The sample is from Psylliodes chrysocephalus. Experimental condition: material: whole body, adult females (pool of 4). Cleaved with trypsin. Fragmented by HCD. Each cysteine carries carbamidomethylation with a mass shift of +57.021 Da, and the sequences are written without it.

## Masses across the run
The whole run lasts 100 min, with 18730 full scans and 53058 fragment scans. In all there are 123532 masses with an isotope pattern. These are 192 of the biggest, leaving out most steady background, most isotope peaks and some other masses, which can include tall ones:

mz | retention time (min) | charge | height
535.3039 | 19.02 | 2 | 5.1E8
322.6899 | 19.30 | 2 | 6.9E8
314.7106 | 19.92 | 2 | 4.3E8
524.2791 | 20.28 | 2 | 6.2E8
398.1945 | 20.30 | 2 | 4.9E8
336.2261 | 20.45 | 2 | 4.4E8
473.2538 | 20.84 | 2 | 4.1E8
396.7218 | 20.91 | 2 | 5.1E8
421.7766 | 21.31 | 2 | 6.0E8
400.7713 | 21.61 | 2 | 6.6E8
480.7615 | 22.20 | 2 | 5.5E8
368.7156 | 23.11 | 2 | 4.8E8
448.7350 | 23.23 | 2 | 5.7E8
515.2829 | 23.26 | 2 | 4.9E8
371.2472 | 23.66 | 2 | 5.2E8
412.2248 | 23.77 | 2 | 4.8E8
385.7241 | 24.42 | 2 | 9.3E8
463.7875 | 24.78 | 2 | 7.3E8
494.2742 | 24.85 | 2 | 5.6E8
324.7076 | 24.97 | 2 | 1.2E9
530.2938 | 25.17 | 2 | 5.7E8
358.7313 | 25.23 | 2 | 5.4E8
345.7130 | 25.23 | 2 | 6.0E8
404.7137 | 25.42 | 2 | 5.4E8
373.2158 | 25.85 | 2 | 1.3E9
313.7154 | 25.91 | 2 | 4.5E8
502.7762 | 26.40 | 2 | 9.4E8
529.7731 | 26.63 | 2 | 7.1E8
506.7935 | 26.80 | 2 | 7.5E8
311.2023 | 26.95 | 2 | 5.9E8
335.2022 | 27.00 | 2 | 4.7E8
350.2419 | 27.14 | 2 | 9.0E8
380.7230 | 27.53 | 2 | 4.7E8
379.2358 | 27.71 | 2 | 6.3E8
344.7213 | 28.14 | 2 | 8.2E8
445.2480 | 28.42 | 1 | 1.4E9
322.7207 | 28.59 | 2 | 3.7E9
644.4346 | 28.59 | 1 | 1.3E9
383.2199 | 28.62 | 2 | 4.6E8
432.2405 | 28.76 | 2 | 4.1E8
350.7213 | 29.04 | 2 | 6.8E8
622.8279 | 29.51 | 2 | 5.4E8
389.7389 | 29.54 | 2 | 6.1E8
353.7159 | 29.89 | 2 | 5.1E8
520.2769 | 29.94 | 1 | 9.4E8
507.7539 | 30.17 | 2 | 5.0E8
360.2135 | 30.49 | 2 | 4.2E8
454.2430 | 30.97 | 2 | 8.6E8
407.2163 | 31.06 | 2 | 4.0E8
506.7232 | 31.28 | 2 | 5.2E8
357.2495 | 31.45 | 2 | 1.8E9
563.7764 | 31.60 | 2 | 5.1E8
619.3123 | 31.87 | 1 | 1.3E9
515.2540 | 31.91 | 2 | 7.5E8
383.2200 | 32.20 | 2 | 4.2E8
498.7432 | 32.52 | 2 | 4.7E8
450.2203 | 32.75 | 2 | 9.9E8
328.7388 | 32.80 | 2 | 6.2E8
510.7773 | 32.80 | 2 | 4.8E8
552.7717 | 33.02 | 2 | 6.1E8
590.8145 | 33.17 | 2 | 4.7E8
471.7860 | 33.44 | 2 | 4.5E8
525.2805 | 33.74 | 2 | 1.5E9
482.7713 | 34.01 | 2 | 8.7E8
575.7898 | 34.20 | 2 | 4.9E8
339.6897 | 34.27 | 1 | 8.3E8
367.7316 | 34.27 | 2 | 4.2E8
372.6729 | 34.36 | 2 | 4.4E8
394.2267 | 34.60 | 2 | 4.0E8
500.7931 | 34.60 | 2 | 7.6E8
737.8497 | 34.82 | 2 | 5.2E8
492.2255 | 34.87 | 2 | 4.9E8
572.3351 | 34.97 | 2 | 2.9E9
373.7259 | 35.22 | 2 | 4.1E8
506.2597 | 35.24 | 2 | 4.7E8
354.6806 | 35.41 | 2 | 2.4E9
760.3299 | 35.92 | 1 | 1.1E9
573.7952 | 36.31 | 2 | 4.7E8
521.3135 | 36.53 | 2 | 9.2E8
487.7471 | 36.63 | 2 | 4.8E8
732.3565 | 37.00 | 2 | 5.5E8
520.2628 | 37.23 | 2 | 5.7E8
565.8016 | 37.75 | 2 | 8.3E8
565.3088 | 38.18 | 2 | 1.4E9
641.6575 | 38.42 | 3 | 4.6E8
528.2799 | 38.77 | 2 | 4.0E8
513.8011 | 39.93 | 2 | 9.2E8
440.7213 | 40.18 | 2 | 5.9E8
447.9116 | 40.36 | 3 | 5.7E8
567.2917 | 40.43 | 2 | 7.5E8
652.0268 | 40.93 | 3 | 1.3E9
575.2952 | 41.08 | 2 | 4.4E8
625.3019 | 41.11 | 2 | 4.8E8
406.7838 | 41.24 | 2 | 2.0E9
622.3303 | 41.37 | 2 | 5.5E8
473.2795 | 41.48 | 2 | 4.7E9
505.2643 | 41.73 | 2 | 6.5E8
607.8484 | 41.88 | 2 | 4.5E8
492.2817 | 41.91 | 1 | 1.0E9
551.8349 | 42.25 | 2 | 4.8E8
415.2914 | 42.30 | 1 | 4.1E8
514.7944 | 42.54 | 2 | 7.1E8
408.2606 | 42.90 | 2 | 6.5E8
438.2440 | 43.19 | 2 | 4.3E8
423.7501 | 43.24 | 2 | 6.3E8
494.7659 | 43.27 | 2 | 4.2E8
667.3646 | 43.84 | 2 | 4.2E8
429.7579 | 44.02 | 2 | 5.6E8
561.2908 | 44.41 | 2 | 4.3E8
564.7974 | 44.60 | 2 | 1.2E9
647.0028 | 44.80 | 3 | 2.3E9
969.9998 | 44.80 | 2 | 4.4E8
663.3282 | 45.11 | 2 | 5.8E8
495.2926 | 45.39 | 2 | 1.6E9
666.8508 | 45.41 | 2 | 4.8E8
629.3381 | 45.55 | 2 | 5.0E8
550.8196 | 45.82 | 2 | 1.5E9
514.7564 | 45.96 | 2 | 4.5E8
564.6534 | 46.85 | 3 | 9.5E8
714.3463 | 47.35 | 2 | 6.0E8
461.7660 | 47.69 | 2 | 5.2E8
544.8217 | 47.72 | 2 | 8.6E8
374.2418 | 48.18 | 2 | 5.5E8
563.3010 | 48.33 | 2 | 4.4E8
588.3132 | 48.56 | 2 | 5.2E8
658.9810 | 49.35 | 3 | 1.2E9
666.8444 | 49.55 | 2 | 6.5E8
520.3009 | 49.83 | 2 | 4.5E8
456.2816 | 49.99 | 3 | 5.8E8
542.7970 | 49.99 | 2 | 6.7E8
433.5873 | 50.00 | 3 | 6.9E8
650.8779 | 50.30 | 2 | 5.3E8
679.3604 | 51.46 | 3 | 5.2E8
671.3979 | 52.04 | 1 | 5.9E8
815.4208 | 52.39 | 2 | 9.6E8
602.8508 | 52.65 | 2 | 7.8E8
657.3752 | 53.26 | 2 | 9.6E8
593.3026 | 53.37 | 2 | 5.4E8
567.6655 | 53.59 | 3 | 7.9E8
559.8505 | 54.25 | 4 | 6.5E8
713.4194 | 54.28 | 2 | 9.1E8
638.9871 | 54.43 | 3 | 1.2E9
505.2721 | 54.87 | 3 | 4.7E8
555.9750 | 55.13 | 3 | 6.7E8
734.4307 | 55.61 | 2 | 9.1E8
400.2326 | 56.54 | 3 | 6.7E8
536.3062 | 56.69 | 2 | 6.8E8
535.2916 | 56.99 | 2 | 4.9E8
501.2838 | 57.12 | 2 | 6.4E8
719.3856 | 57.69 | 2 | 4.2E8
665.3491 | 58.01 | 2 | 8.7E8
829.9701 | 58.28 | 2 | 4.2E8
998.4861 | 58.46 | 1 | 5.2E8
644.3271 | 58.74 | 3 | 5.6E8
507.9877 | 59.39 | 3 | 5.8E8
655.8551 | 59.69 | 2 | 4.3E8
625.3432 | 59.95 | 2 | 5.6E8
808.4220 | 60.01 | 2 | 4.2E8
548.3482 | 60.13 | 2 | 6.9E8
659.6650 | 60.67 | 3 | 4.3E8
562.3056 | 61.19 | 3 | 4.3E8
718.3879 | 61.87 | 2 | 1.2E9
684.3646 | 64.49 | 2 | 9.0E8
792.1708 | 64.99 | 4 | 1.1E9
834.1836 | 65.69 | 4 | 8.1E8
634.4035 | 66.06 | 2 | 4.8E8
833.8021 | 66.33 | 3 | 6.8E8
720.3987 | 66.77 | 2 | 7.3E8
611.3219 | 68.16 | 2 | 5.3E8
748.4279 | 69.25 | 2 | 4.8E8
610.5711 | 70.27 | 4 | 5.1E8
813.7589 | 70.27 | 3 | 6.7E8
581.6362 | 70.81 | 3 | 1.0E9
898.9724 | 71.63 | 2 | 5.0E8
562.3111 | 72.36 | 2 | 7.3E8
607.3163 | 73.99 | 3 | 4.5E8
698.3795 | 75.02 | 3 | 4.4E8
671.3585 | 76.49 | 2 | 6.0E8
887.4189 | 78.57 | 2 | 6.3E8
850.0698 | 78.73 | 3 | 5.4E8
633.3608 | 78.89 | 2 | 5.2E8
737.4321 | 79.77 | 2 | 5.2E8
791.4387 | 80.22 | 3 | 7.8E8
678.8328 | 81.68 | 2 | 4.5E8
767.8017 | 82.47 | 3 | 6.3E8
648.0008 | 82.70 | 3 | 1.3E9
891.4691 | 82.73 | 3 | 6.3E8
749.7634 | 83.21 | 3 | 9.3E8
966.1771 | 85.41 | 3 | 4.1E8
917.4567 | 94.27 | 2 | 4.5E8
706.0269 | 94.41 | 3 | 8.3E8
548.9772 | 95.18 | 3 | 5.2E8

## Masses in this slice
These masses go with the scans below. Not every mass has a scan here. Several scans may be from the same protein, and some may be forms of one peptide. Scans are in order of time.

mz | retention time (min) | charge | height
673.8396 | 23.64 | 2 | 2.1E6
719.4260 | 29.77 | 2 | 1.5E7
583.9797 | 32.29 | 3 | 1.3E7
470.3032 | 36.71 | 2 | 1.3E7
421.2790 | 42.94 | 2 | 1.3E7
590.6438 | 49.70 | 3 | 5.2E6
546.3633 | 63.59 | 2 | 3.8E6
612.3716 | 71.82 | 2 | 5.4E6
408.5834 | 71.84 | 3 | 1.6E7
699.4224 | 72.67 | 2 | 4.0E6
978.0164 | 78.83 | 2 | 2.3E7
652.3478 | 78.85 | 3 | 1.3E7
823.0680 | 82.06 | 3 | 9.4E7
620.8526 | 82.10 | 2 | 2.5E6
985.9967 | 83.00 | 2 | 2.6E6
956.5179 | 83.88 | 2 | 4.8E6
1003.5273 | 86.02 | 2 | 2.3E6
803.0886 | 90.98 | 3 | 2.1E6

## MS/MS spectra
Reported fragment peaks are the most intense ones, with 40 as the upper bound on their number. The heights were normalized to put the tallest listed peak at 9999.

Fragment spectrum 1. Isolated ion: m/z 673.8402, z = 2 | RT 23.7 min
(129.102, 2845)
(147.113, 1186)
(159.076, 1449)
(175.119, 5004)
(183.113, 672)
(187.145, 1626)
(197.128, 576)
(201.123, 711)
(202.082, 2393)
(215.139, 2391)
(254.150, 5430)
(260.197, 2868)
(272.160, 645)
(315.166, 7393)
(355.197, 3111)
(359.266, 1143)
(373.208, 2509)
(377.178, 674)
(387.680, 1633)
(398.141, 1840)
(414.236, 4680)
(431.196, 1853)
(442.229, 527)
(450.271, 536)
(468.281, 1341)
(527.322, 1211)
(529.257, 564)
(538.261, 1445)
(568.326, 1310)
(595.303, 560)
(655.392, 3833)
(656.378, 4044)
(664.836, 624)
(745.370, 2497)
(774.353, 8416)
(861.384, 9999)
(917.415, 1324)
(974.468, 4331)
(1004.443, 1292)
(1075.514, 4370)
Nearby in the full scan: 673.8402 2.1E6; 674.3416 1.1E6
Peak identities: 861.384 y7, 774.353 y6, 254.150 b3-18, 175.119 y1, 1075.514 y9, 974.468 y8, 355.197 b4-18, 373.208 b4, 215.139 internal TL, 431.196 y7^2, 387.680 y6^2, 187.145 internal TL-28, 159.076 b2, 538.261 y9^2, 468.281 b5-18, 201.123 internal LS, 377.178 y3, 183.113 internal LS-18, 272.160 b3, 664.836 precursor-18^2, 197.128 internal TL-18, 529.257 y9-18^2
Putative IDs:
  GTLTLSPYHSDR (prob. 0.99)
Protein: 26S proteasome non-ATPase regulatory subunit 2 (PSYICH_LOCUS4281, A0A9P0CR93)

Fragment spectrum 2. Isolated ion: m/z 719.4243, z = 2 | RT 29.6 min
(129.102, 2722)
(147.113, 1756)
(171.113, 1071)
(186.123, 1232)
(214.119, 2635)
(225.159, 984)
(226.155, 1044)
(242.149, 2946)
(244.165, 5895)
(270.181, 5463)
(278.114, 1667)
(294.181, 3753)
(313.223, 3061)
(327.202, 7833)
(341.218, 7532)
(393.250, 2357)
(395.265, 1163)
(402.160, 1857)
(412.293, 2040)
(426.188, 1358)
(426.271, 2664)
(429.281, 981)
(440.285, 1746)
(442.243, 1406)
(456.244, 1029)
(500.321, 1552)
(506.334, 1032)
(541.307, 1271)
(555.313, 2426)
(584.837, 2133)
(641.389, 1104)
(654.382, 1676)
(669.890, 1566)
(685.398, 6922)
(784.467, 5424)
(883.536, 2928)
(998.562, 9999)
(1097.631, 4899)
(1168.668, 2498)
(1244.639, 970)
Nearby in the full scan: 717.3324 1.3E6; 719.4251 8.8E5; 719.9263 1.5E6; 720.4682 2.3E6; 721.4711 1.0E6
Peak identities: 998.562 y10, 341.218 b4, 685.398 y7, 244.165 y2, 270.181 b3, 784.467 y8, 1097.631 y11, 313.223 a4, 242.149 internal GLA, 883.536 y9, 129.102 a2, 1168.668 y12, 555.313 b6, 584.837 y12^2, 412.293 a5, 147.113 y1, 440.285 b5, 654.382 b7, 669.890 y14^2, 500.321 y5, 186.123 internal GK, 171.113 internal GL, 226.155 y2-18, 429.281 y4
Putative IDs:
  VGLAVDVVGQAGKPK (prob. 0.99)
Protein: 26S proteasome non-ATPase regulatory subunit 2 (PSYICH_LOCUS4281, A0A9P0CR93)

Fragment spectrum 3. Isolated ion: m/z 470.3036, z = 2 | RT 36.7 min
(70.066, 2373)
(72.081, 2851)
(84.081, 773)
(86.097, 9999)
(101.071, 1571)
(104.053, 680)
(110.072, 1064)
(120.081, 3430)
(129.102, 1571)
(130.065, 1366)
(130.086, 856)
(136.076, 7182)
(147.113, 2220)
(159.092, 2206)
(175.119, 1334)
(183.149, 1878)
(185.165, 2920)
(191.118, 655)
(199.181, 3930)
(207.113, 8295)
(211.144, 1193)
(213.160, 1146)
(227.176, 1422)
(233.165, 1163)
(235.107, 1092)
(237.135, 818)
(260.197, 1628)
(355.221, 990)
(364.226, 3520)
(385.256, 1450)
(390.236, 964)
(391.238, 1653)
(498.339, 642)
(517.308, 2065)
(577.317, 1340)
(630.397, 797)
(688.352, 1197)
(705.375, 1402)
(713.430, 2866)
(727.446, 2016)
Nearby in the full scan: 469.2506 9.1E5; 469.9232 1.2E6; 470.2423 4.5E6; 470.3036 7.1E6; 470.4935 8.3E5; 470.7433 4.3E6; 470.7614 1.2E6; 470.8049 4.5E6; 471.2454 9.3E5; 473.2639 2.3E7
Peak identities: 86.097 immonium L/I, 199.181 a2, 713.430 y6, 70.066 immonium P, 101.071 immonium Q, 385.256 y3, 227.176 b2, 175.119 y1, 498.339 y4
Putative IDs:
  LLSQIPIR (prob. 0.60)
Protein: ubiquitinyl hydrolase 1 (PSYICH_LOCUS11380, A0A9P0D6B1), if the peptide is right

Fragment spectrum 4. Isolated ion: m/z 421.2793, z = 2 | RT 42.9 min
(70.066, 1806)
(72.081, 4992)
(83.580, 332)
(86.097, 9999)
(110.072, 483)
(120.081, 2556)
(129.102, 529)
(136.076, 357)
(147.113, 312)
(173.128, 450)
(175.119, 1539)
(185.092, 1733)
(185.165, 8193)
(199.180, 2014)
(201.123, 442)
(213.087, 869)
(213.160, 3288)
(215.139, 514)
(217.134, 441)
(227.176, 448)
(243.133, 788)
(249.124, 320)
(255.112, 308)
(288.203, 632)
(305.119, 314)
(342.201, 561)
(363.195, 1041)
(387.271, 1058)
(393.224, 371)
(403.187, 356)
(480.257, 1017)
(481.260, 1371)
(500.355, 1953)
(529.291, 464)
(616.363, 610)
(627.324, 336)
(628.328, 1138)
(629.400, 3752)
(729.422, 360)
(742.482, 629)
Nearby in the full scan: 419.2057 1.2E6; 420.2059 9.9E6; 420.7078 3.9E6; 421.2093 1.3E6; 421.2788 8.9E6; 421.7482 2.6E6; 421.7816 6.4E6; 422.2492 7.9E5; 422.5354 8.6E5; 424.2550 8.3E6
Peak identities: 86.097 immonium L/I, 185.165 a2, 72.081 immonium V, 629.400 y5, 213.160 b2, 500.355 y4, 175.119 y1, 387.271 y3, 243.133 internal LE, 288.203 y2, 742.482 y6, 342.201 b3, 215.139 internal LE-28
Putative IDs:
  VLEIVLR (prob. 0.99)
Protein: ubiquitinyl hydrolase 1 (PSYICH_LOCUS11380, A0A9P0D6B1)

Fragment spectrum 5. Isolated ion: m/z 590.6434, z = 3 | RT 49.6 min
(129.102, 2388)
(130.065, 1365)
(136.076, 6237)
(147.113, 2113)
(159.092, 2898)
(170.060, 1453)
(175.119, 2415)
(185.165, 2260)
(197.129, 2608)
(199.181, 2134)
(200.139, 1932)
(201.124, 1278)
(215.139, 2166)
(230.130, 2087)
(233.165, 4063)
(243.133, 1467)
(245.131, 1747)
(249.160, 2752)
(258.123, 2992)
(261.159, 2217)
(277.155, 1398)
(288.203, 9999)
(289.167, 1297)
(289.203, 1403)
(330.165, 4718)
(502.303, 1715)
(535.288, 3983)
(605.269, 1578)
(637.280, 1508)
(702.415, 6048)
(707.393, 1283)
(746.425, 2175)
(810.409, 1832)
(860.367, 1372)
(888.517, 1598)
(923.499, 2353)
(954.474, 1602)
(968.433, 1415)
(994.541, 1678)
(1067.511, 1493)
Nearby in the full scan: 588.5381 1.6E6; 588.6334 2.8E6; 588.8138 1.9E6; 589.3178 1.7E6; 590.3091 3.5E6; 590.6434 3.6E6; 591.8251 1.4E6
Peak identities: 288.203 y2, 136.076 immonium Y, 702.415 y6, 175.119 y1, 502.303 y4, 888.517 y8, 637.280 b5, 1067.511 b9, 968.433 b8
Putative IDs:
  YSKEEPFSVISVDIR selected as M+1 (prob. 0.99)
Protein: ubiquitinyl hydrolase 1 (PSYICH_LOCUS11380, A0A9P0D6B1)

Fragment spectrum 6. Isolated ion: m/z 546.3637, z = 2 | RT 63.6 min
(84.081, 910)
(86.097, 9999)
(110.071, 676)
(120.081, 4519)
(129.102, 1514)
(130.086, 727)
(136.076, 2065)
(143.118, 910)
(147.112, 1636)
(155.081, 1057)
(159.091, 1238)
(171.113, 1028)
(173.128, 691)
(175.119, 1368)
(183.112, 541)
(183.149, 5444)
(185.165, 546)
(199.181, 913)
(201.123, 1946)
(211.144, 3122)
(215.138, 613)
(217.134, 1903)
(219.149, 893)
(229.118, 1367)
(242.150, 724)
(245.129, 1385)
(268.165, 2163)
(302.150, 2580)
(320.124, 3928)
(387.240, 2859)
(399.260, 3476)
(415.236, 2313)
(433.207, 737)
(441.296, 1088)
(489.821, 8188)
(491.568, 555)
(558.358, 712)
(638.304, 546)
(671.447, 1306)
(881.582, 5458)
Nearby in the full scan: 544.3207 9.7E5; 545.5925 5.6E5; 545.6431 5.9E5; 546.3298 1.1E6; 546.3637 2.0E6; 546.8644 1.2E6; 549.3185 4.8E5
Peak identities: 86.097 immonium L/I, 489.821 y9^2, 881.582 y8, 183.149 a2, 211.144 b2, 147.112 y1, 129.102 y1-18, 671.447 y6, 441.296 y8^2, 171.113 internal LG, 84.081 immonium K-17, 143.118 internal LG-28, 130.086 y1-17, 242.150 internal IQ, 558.358 y5
Putative IDs:
  LPPILGIQLK (prob. 0.99)
Protein: ubiquitinyl hydrolase 1 (PSYICH_LOCUS11380, A0A9P0D6B1)

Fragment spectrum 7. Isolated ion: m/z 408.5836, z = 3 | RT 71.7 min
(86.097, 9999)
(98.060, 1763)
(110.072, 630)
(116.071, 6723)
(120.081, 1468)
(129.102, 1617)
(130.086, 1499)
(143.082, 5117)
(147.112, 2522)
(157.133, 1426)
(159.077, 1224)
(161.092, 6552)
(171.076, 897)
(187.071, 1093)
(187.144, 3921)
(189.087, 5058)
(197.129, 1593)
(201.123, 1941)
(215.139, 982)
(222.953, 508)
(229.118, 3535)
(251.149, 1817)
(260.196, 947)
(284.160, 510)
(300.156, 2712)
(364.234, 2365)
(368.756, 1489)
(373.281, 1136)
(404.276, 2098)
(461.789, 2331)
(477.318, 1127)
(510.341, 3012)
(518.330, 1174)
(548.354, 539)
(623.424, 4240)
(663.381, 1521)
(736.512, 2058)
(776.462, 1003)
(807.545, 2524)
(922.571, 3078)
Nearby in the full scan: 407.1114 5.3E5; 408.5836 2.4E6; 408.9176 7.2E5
Peak identities: 86.097 immonium L/I, 161.092 a2, 189.087 b2, 623.424 y5, 187.144 y3^2, 229.118 internal LD, 922.571 y8, 510.341 y4, 300.156 internal LDA, 807.545 y7, 147.112 y1, 364.234 internal ILH, 461.789 y8^2, 404.276 y7^2, 736.512 y6, 201.123 internal LD-28, 251.149 internal LH, 129.102 y1-18, 197.129 internal TL-18, 130.086 y1-17, 368.756 y6^2, 159.077 internal DA-28, 518.330 y9^2, 373.281 y3, 477.318 internal ILHL, 187.071 internal DA, 215.139 internal TL, 260.196 y2, 171.076 b2-18, 110.072 immonium H, 284.160 b3-18
Putative IDs:
  STLDAILHLLK (prob. 0.99)
Protein: Peroxisomal membrane protein PMP34 (PSYICH_LOCUS14525, A0A9P0GHZ6)

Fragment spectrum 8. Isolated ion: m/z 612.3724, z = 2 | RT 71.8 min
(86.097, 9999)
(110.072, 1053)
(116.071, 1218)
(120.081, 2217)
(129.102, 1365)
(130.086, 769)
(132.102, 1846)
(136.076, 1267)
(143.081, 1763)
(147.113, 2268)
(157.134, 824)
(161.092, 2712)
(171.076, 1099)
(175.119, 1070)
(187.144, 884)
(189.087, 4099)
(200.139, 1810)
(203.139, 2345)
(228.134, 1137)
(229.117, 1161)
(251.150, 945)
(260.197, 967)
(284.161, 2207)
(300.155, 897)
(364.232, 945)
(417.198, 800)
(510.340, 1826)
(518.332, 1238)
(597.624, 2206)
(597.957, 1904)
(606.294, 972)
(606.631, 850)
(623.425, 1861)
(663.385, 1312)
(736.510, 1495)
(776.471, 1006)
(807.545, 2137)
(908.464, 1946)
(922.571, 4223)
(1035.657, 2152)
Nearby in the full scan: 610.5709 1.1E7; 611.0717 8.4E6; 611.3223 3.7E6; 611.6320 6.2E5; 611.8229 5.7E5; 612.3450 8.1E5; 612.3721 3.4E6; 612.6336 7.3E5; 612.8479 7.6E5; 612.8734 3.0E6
Same neutral mass as scan 7, at another charge and at about the same time. Shared peaks include that scan's y1, y2, y4, y5, y6, y7, y8 and y9^2.
Peak identities: 86.097 immonium L/I, 922.571 y8, 189.087 b2, 161.092 a2, 147.113 y1, 284.161 b3-18, 1035.657 y9, 807.545 y7, 623.425 y5, 510.340 y4, 736.510 y6, 129.102 y1-18, 518.332 y9^2, 229.117 internal LD, 171.076 b2-18, 110.072 immonium H, 260.197 y2, 251.150 internal LH, 364.232 internal ILH, 300.155 internal LDA, 417.198 b4, 130.086 y1-17
Putative IDs:
  STLDAILHLLK (prob. 0.99)
Protein: Peroxisomal membrane protein PMP34 (PSYICH_LOCUS14525, A0A9P0GHZ6)

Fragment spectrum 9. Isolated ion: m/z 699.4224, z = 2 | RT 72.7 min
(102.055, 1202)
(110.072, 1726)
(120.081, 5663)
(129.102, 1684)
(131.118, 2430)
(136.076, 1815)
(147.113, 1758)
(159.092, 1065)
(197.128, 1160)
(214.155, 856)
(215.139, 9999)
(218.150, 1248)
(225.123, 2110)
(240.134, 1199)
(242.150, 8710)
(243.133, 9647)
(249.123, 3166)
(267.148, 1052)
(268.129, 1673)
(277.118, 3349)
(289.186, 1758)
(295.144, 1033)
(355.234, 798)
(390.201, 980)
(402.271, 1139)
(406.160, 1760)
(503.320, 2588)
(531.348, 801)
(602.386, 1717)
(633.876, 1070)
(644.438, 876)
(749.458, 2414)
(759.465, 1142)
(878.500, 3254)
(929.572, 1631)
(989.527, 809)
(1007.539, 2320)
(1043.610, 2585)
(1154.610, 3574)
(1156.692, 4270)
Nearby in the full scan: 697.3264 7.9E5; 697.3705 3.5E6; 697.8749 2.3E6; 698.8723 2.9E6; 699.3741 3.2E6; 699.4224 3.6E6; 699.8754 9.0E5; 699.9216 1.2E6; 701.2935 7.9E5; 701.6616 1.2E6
Peak identities: 242.150 b2, 1156.692 y11, 1043.610 y10, 225.123 b2-17, 147.113 y1, 129.102 y1-18, 929.572 y9, 759.465 y7, 633.876 y12-18^2, 644.438 y6, 214.155 a2, 531.348 y5, 355.234 b3
Putative IDs:
  IQINGLDLSLALK (prob. 0.98)
Protein: phosphoinositide 5-phosphatase (PSYICH_LOCUS4534, A0A9P0CNJ8)

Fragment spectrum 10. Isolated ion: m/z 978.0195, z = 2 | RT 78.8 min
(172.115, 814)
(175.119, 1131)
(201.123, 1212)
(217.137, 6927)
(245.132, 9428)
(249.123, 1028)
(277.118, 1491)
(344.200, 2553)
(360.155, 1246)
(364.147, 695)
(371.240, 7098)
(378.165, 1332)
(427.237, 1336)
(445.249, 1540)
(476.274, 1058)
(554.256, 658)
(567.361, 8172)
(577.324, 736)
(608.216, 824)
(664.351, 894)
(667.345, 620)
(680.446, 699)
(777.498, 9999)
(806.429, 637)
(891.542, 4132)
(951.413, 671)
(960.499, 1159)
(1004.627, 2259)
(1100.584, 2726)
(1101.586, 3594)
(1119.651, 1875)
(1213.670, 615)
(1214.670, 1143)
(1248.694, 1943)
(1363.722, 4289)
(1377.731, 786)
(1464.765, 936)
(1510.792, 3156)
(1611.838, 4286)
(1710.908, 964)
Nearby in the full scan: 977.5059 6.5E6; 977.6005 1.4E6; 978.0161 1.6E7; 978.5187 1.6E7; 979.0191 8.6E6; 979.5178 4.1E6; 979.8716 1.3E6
Peak identities: 777.498 y7, 245.132 b2, 567.361 y5, 371.240 y3, 217.137 a2, 1363.722 y12, 1611.838 y14, 891.542 y8, 1510.792 y13, 344.200 b3, 1004.627 y9, 1248.694 y11, 1119.651 y10, 445.249 b4, 427.237 b4-18, 201.123 internal VT, 175.119 y1, 249.123 internal TF, 1710.908 y15, 680.446 y6, 951.413 b8, 806.429 y14^2
Putative IDs:
  MLVTFDEDLNPLPVPVR (prob. 0.99)
Protein: 26S proteasome non-ATPase regulatory subunit 2 (PSYICH_LOCUS4281, A0A9P0CR93)

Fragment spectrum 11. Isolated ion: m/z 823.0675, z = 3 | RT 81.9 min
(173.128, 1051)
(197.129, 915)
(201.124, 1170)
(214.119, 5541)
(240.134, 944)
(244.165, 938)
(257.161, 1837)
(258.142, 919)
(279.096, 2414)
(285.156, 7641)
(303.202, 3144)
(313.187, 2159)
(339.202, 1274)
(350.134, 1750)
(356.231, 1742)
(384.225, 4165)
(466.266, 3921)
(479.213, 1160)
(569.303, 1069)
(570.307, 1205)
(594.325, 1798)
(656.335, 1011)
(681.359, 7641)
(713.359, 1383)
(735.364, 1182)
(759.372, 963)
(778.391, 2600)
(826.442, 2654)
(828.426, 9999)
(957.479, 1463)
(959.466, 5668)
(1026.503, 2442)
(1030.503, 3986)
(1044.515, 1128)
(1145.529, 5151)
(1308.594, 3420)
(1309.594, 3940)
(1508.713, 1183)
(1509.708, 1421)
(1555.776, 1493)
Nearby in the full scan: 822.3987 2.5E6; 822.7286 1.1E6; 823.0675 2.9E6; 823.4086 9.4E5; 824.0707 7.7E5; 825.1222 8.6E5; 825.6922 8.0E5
Peak identities: none made
Putative IDs: unassigned

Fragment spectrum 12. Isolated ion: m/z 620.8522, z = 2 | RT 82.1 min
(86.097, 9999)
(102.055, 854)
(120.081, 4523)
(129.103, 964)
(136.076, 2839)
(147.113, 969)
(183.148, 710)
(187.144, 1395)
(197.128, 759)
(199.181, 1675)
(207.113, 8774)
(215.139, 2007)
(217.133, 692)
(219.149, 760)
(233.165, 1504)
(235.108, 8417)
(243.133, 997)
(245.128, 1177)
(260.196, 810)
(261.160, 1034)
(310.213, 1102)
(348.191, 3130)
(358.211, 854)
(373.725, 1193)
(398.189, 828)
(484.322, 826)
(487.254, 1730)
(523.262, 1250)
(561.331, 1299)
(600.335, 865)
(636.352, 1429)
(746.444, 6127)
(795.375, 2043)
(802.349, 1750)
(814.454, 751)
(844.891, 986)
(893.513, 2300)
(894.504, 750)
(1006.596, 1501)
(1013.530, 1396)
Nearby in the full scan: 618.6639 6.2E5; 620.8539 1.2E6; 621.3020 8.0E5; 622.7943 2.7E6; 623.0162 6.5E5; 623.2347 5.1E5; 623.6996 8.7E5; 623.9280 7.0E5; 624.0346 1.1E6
Peak identities: 86.097 immonium L/I, 207.113 a2, 235.108 b2, 746.444 y6, 120.081 immonium F, 348.191 b3, 893.513 y7, 215.139 internal IE-28, 487.254 internal PFIE, 233.165 internal FL-28, 1006.596 y8, 373.725 y6^2, 245.128 internal FP, 261.160 internal FL, 243.133 internal IE, 147.113 y1, 129.103 y1-18, 600.335 internal PFIEL, 102.055 immonium E, 358.211 internal LFP, 260.196 y2, 217.133 internal FP-28
Putative IDs:
  SFLFPFIELK (prob. 0.99)
Protein: ABC transporter domain-containing protein (PSYICH_LOCUS15663, A0A9P0D6C5)

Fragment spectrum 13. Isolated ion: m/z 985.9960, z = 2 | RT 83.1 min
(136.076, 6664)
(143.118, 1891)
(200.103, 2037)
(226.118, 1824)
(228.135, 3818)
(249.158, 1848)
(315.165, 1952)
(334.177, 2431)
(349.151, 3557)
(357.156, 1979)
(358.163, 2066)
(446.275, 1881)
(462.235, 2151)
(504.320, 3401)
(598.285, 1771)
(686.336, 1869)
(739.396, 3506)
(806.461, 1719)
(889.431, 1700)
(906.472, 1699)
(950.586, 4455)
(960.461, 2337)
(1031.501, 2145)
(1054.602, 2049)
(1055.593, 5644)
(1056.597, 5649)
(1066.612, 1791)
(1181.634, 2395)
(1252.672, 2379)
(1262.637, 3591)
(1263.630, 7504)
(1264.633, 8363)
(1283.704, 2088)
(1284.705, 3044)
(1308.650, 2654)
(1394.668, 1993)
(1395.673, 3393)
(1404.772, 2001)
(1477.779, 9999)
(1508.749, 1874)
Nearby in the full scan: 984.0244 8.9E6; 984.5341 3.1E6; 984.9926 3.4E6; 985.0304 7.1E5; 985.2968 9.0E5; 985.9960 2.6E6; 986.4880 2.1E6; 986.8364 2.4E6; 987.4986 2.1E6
Peak identities: 1477.779 y13, 136.076 immonium Y, 739.396 y13^2, 334.177 b3, 1181.634 y10, 1252.672 y11, 143.118 a2, 446.275 y4, 1066.612 y9, 806.461 y7
Putative IDs:
  LGYCPQADFLNFVLTGR (prob. 0.90)
Protein: ABC transporter domain-containing protein (PSYICH_LOCUS15663, A0A9P0D6C5)

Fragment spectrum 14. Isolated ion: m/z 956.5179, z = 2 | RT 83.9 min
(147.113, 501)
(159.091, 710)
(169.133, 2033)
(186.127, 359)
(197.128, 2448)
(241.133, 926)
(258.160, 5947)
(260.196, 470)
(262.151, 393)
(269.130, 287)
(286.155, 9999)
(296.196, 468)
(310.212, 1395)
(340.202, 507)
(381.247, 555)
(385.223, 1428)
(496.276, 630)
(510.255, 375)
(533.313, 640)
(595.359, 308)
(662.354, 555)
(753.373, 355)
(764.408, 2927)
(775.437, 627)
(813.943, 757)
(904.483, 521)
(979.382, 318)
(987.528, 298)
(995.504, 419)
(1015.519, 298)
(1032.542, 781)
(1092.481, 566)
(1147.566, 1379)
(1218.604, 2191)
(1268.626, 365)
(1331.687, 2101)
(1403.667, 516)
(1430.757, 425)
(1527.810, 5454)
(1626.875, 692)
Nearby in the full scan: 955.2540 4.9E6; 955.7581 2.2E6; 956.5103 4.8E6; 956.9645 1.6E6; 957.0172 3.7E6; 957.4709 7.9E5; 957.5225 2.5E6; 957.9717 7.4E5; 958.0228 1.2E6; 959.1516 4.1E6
Peak identities: 286.155 b2, 258.160 a2, 1527.810 y13, 764.408 y13^2, 197.128 internal VP, 1218.604 y10, 1331.687 y11, 169.133 internal VP-28, 385.223 b3, 310.212 internal PVL, 1147.566 y9, 1032.542 y8, 813.943 y14^2, 159.091 immonium W, 1626.875 y14, 533.313 y4, 496.276 internal PVLAD, 775.437 y6, 381.247 internal PVLA, 662.354 y5, 904.483 y7, 147.113 y1, 260.196 y2, 296.196 internal VVP, 1430.757 y12, 1015.519 y8-17
Putative IDs:
  WVVPVLADQELECLLK (prob. 0.99)
Protein: ubiquitinyl hydrolase 1 (PSYICH_LOCUS11380, A0A9P0D6B1)

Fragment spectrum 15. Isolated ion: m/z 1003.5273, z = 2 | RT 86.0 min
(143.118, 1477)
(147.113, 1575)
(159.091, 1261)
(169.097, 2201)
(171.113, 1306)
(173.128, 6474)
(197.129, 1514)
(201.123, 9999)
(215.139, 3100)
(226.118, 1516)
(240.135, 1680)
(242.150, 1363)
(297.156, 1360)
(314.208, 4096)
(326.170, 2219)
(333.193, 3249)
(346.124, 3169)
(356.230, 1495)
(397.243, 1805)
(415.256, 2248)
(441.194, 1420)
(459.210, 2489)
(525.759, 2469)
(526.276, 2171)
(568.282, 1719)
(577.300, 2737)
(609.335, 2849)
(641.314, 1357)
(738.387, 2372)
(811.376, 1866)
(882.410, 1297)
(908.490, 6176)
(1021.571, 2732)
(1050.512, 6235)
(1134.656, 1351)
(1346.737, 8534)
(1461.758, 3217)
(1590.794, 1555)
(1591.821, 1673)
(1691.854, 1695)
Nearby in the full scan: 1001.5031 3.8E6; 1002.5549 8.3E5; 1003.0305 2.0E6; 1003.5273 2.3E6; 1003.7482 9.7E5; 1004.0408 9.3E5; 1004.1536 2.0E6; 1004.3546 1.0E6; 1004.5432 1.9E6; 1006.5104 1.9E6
Peak identities: 201.123 b2, 1346.737 y11, 173.128 a2, 908.490 y7, 314.208 b3, 333.193 y2, 1461.758 y12, 346.124 internal TED, 215.139 internal LT, 609.335 y4, 1021.571 y8, 459.210 internal LTED, 738.387 y5, 415.256 b4, 326.170 internal PDL, 397.243 b4-18, 1691.854 y14, 147.113 y1, 1590.794 y13, 197.129 internal LT-18, 143.118 internal IG-28, 641.314 b6-18, 1134.656 y9, 171.113 internal IG, 159.091 immonium W
Putative IDs:
  SLLTEDPDLIGLEYLWK selected as M+1 (prob. 0.99)
Protein: ubiquitinyl hydrolase 1 (PSYICH_LOCUS11380, A0A9P0D6B1)

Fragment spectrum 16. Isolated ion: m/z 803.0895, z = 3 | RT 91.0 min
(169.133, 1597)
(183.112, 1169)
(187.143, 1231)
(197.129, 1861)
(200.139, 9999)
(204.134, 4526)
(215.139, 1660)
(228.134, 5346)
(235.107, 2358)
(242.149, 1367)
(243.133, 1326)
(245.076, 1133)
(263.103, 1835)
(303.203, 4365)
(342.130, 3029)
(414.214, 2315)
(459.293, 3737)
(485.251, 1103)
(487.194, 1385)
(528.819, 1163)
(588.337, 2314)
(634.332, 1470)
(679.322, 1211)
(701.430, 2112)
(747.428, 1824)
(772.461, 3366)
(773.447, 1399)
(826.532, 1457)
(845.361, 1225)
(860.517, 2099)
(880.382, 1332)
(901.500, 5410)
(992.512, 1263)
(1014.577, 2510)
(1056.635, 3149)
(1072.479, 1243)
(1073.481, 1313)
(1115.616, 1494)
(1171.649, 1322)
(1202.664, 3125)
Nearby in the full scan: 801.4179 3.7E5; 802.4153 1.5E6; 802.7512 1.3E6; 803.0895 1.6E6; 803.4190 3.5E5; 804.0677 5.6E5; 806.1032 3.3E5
Peak identities: 1056.635 y10, 235.107 a2, 860.517 y8, 263.103 b2, 747.428 y7, 634.332 y6, 880.382 b7, 1171.649 y11, 528.819 y10^2
Putative IDs:
  DFFENNILQIDPVLLTESGIK selected as M+2 (prob. 0.55)
  DFFENNILQ[+0.9840]IDPVLLTESGIK selected as M+1 (prob. 0.30)
Protein: ubiquitinyl hydrolase 1 (PSYICH_LOCUS11380, A0A9P0D6B1)

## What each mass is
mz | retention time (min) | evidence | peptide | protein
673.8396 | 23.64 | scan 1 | GTLTLSPYHSDR | 26S proteasome non-ATPase regulatory subunit 2 (A0A9P0CR93)
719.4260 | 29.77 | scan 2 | VGLAVDVVGQAGKPK | 26S proteasome non-ATPase regulatory subunit 2 (A0A9P0CR93)
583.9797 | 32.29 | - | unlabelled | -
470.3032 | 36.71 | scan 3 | LLSQIPIR (uncertain) | ubiquitinyl hydrolase 1 (A0A9P0D6B1), if the peptide is right
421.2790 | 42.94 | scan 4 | VLEIVLR | ubiquitinyl hydrolase 1 (A0A9P0D6B1)
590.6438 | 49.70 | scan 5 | YSKEEPFSVISVDIR selected as M+1 | ubiquitinyl hydrolase 1 (A0A9P0D6B1)
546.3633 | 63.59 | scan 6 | LPPILGIQLK | ubiquitinyl hydrolase 1 (A0A9P0D6B1)
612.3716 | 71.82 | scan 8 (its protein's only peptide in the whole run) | STLDAILHLLK | Peroxisomal membrane protein PMP34 (A0A9P0GHZ6) (rests on one peptide)
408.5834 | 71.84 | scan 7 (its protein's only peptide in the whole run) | STLDAILHLLK | Peroxisomal membrane protein PMP34 (A0A9P0GHZ6) (rests on one peptide)
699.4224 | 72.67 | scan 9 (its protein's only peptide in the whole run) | IQINGLDLSLALK | phosphoinositide 5-phosphatase (A0A9P0CNJ8) (rests on one peptide)
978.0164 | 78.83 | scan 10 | MLVTFDEDLNPLPVPVR | 26S proteasome non-ATPase regulatory subunit 2 (A0A9P0CR93)
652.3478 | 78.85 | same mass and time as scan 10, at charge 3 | MLVTFDEDLNPLPVPVR | 26S proteasome non-ATPase regulatory subunit 2 (A0A9P0CR93)
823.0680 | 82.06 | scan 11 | unlabelled | -
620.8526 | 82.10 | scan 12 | SFLFPFIELK | ABC transporter domain-containing protein (A0A9P0D6C5)
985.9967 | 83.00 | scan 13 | LGYCPQADFLNFVLTGR | ABC transporter domain-containing protein (A0A9P0D6C5)
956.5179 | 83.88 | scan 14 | WVVPVLADQELECLLK | ubiquitinyl hydrolase 1 (A0A9P0D6B1)
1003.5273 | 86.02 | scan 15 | SLLTEDPDLIGLEYLWK selected as M+1 | ubiquitinyl hydrolase 1 (A0A9P0D6B1)
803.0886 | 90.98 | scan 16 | DFFENNILQIDPVLLTESGIK selected as M+2 (uncertain) | ubiquitinyl hydrolase 1 (A0A9P0D6B1)

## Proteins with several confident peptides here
- Scans 1, 2 and 10: 3 peptides of 26S proteasome non-ATPase regulatory subunit 2 (PSYICH_LOCUS4281, A0A9P0CR93). These scans cover residues 756-767 and 811-842 of its 890 residues.
- Scans 4, 5, 6, 14, 15 and 16: 6 peptides of ubiquitinyl hydrolase 1 (PSYICH_LOCUS11380, A0A9P0D6B1). These scans cover residues 58-73, 370-376, 692-712, 734-750, 1687-1701 and 1745-1754 of its 2473 residues. Scan 3 may belong here too.
- Scans 12 and 13: 2 peptides of ABC transporter domain-containing protein (PSYICH_LOCUS15663, A0A9P0D6C5). These scans cover residues 450-459 and 1370-1386 of its 1633 residues.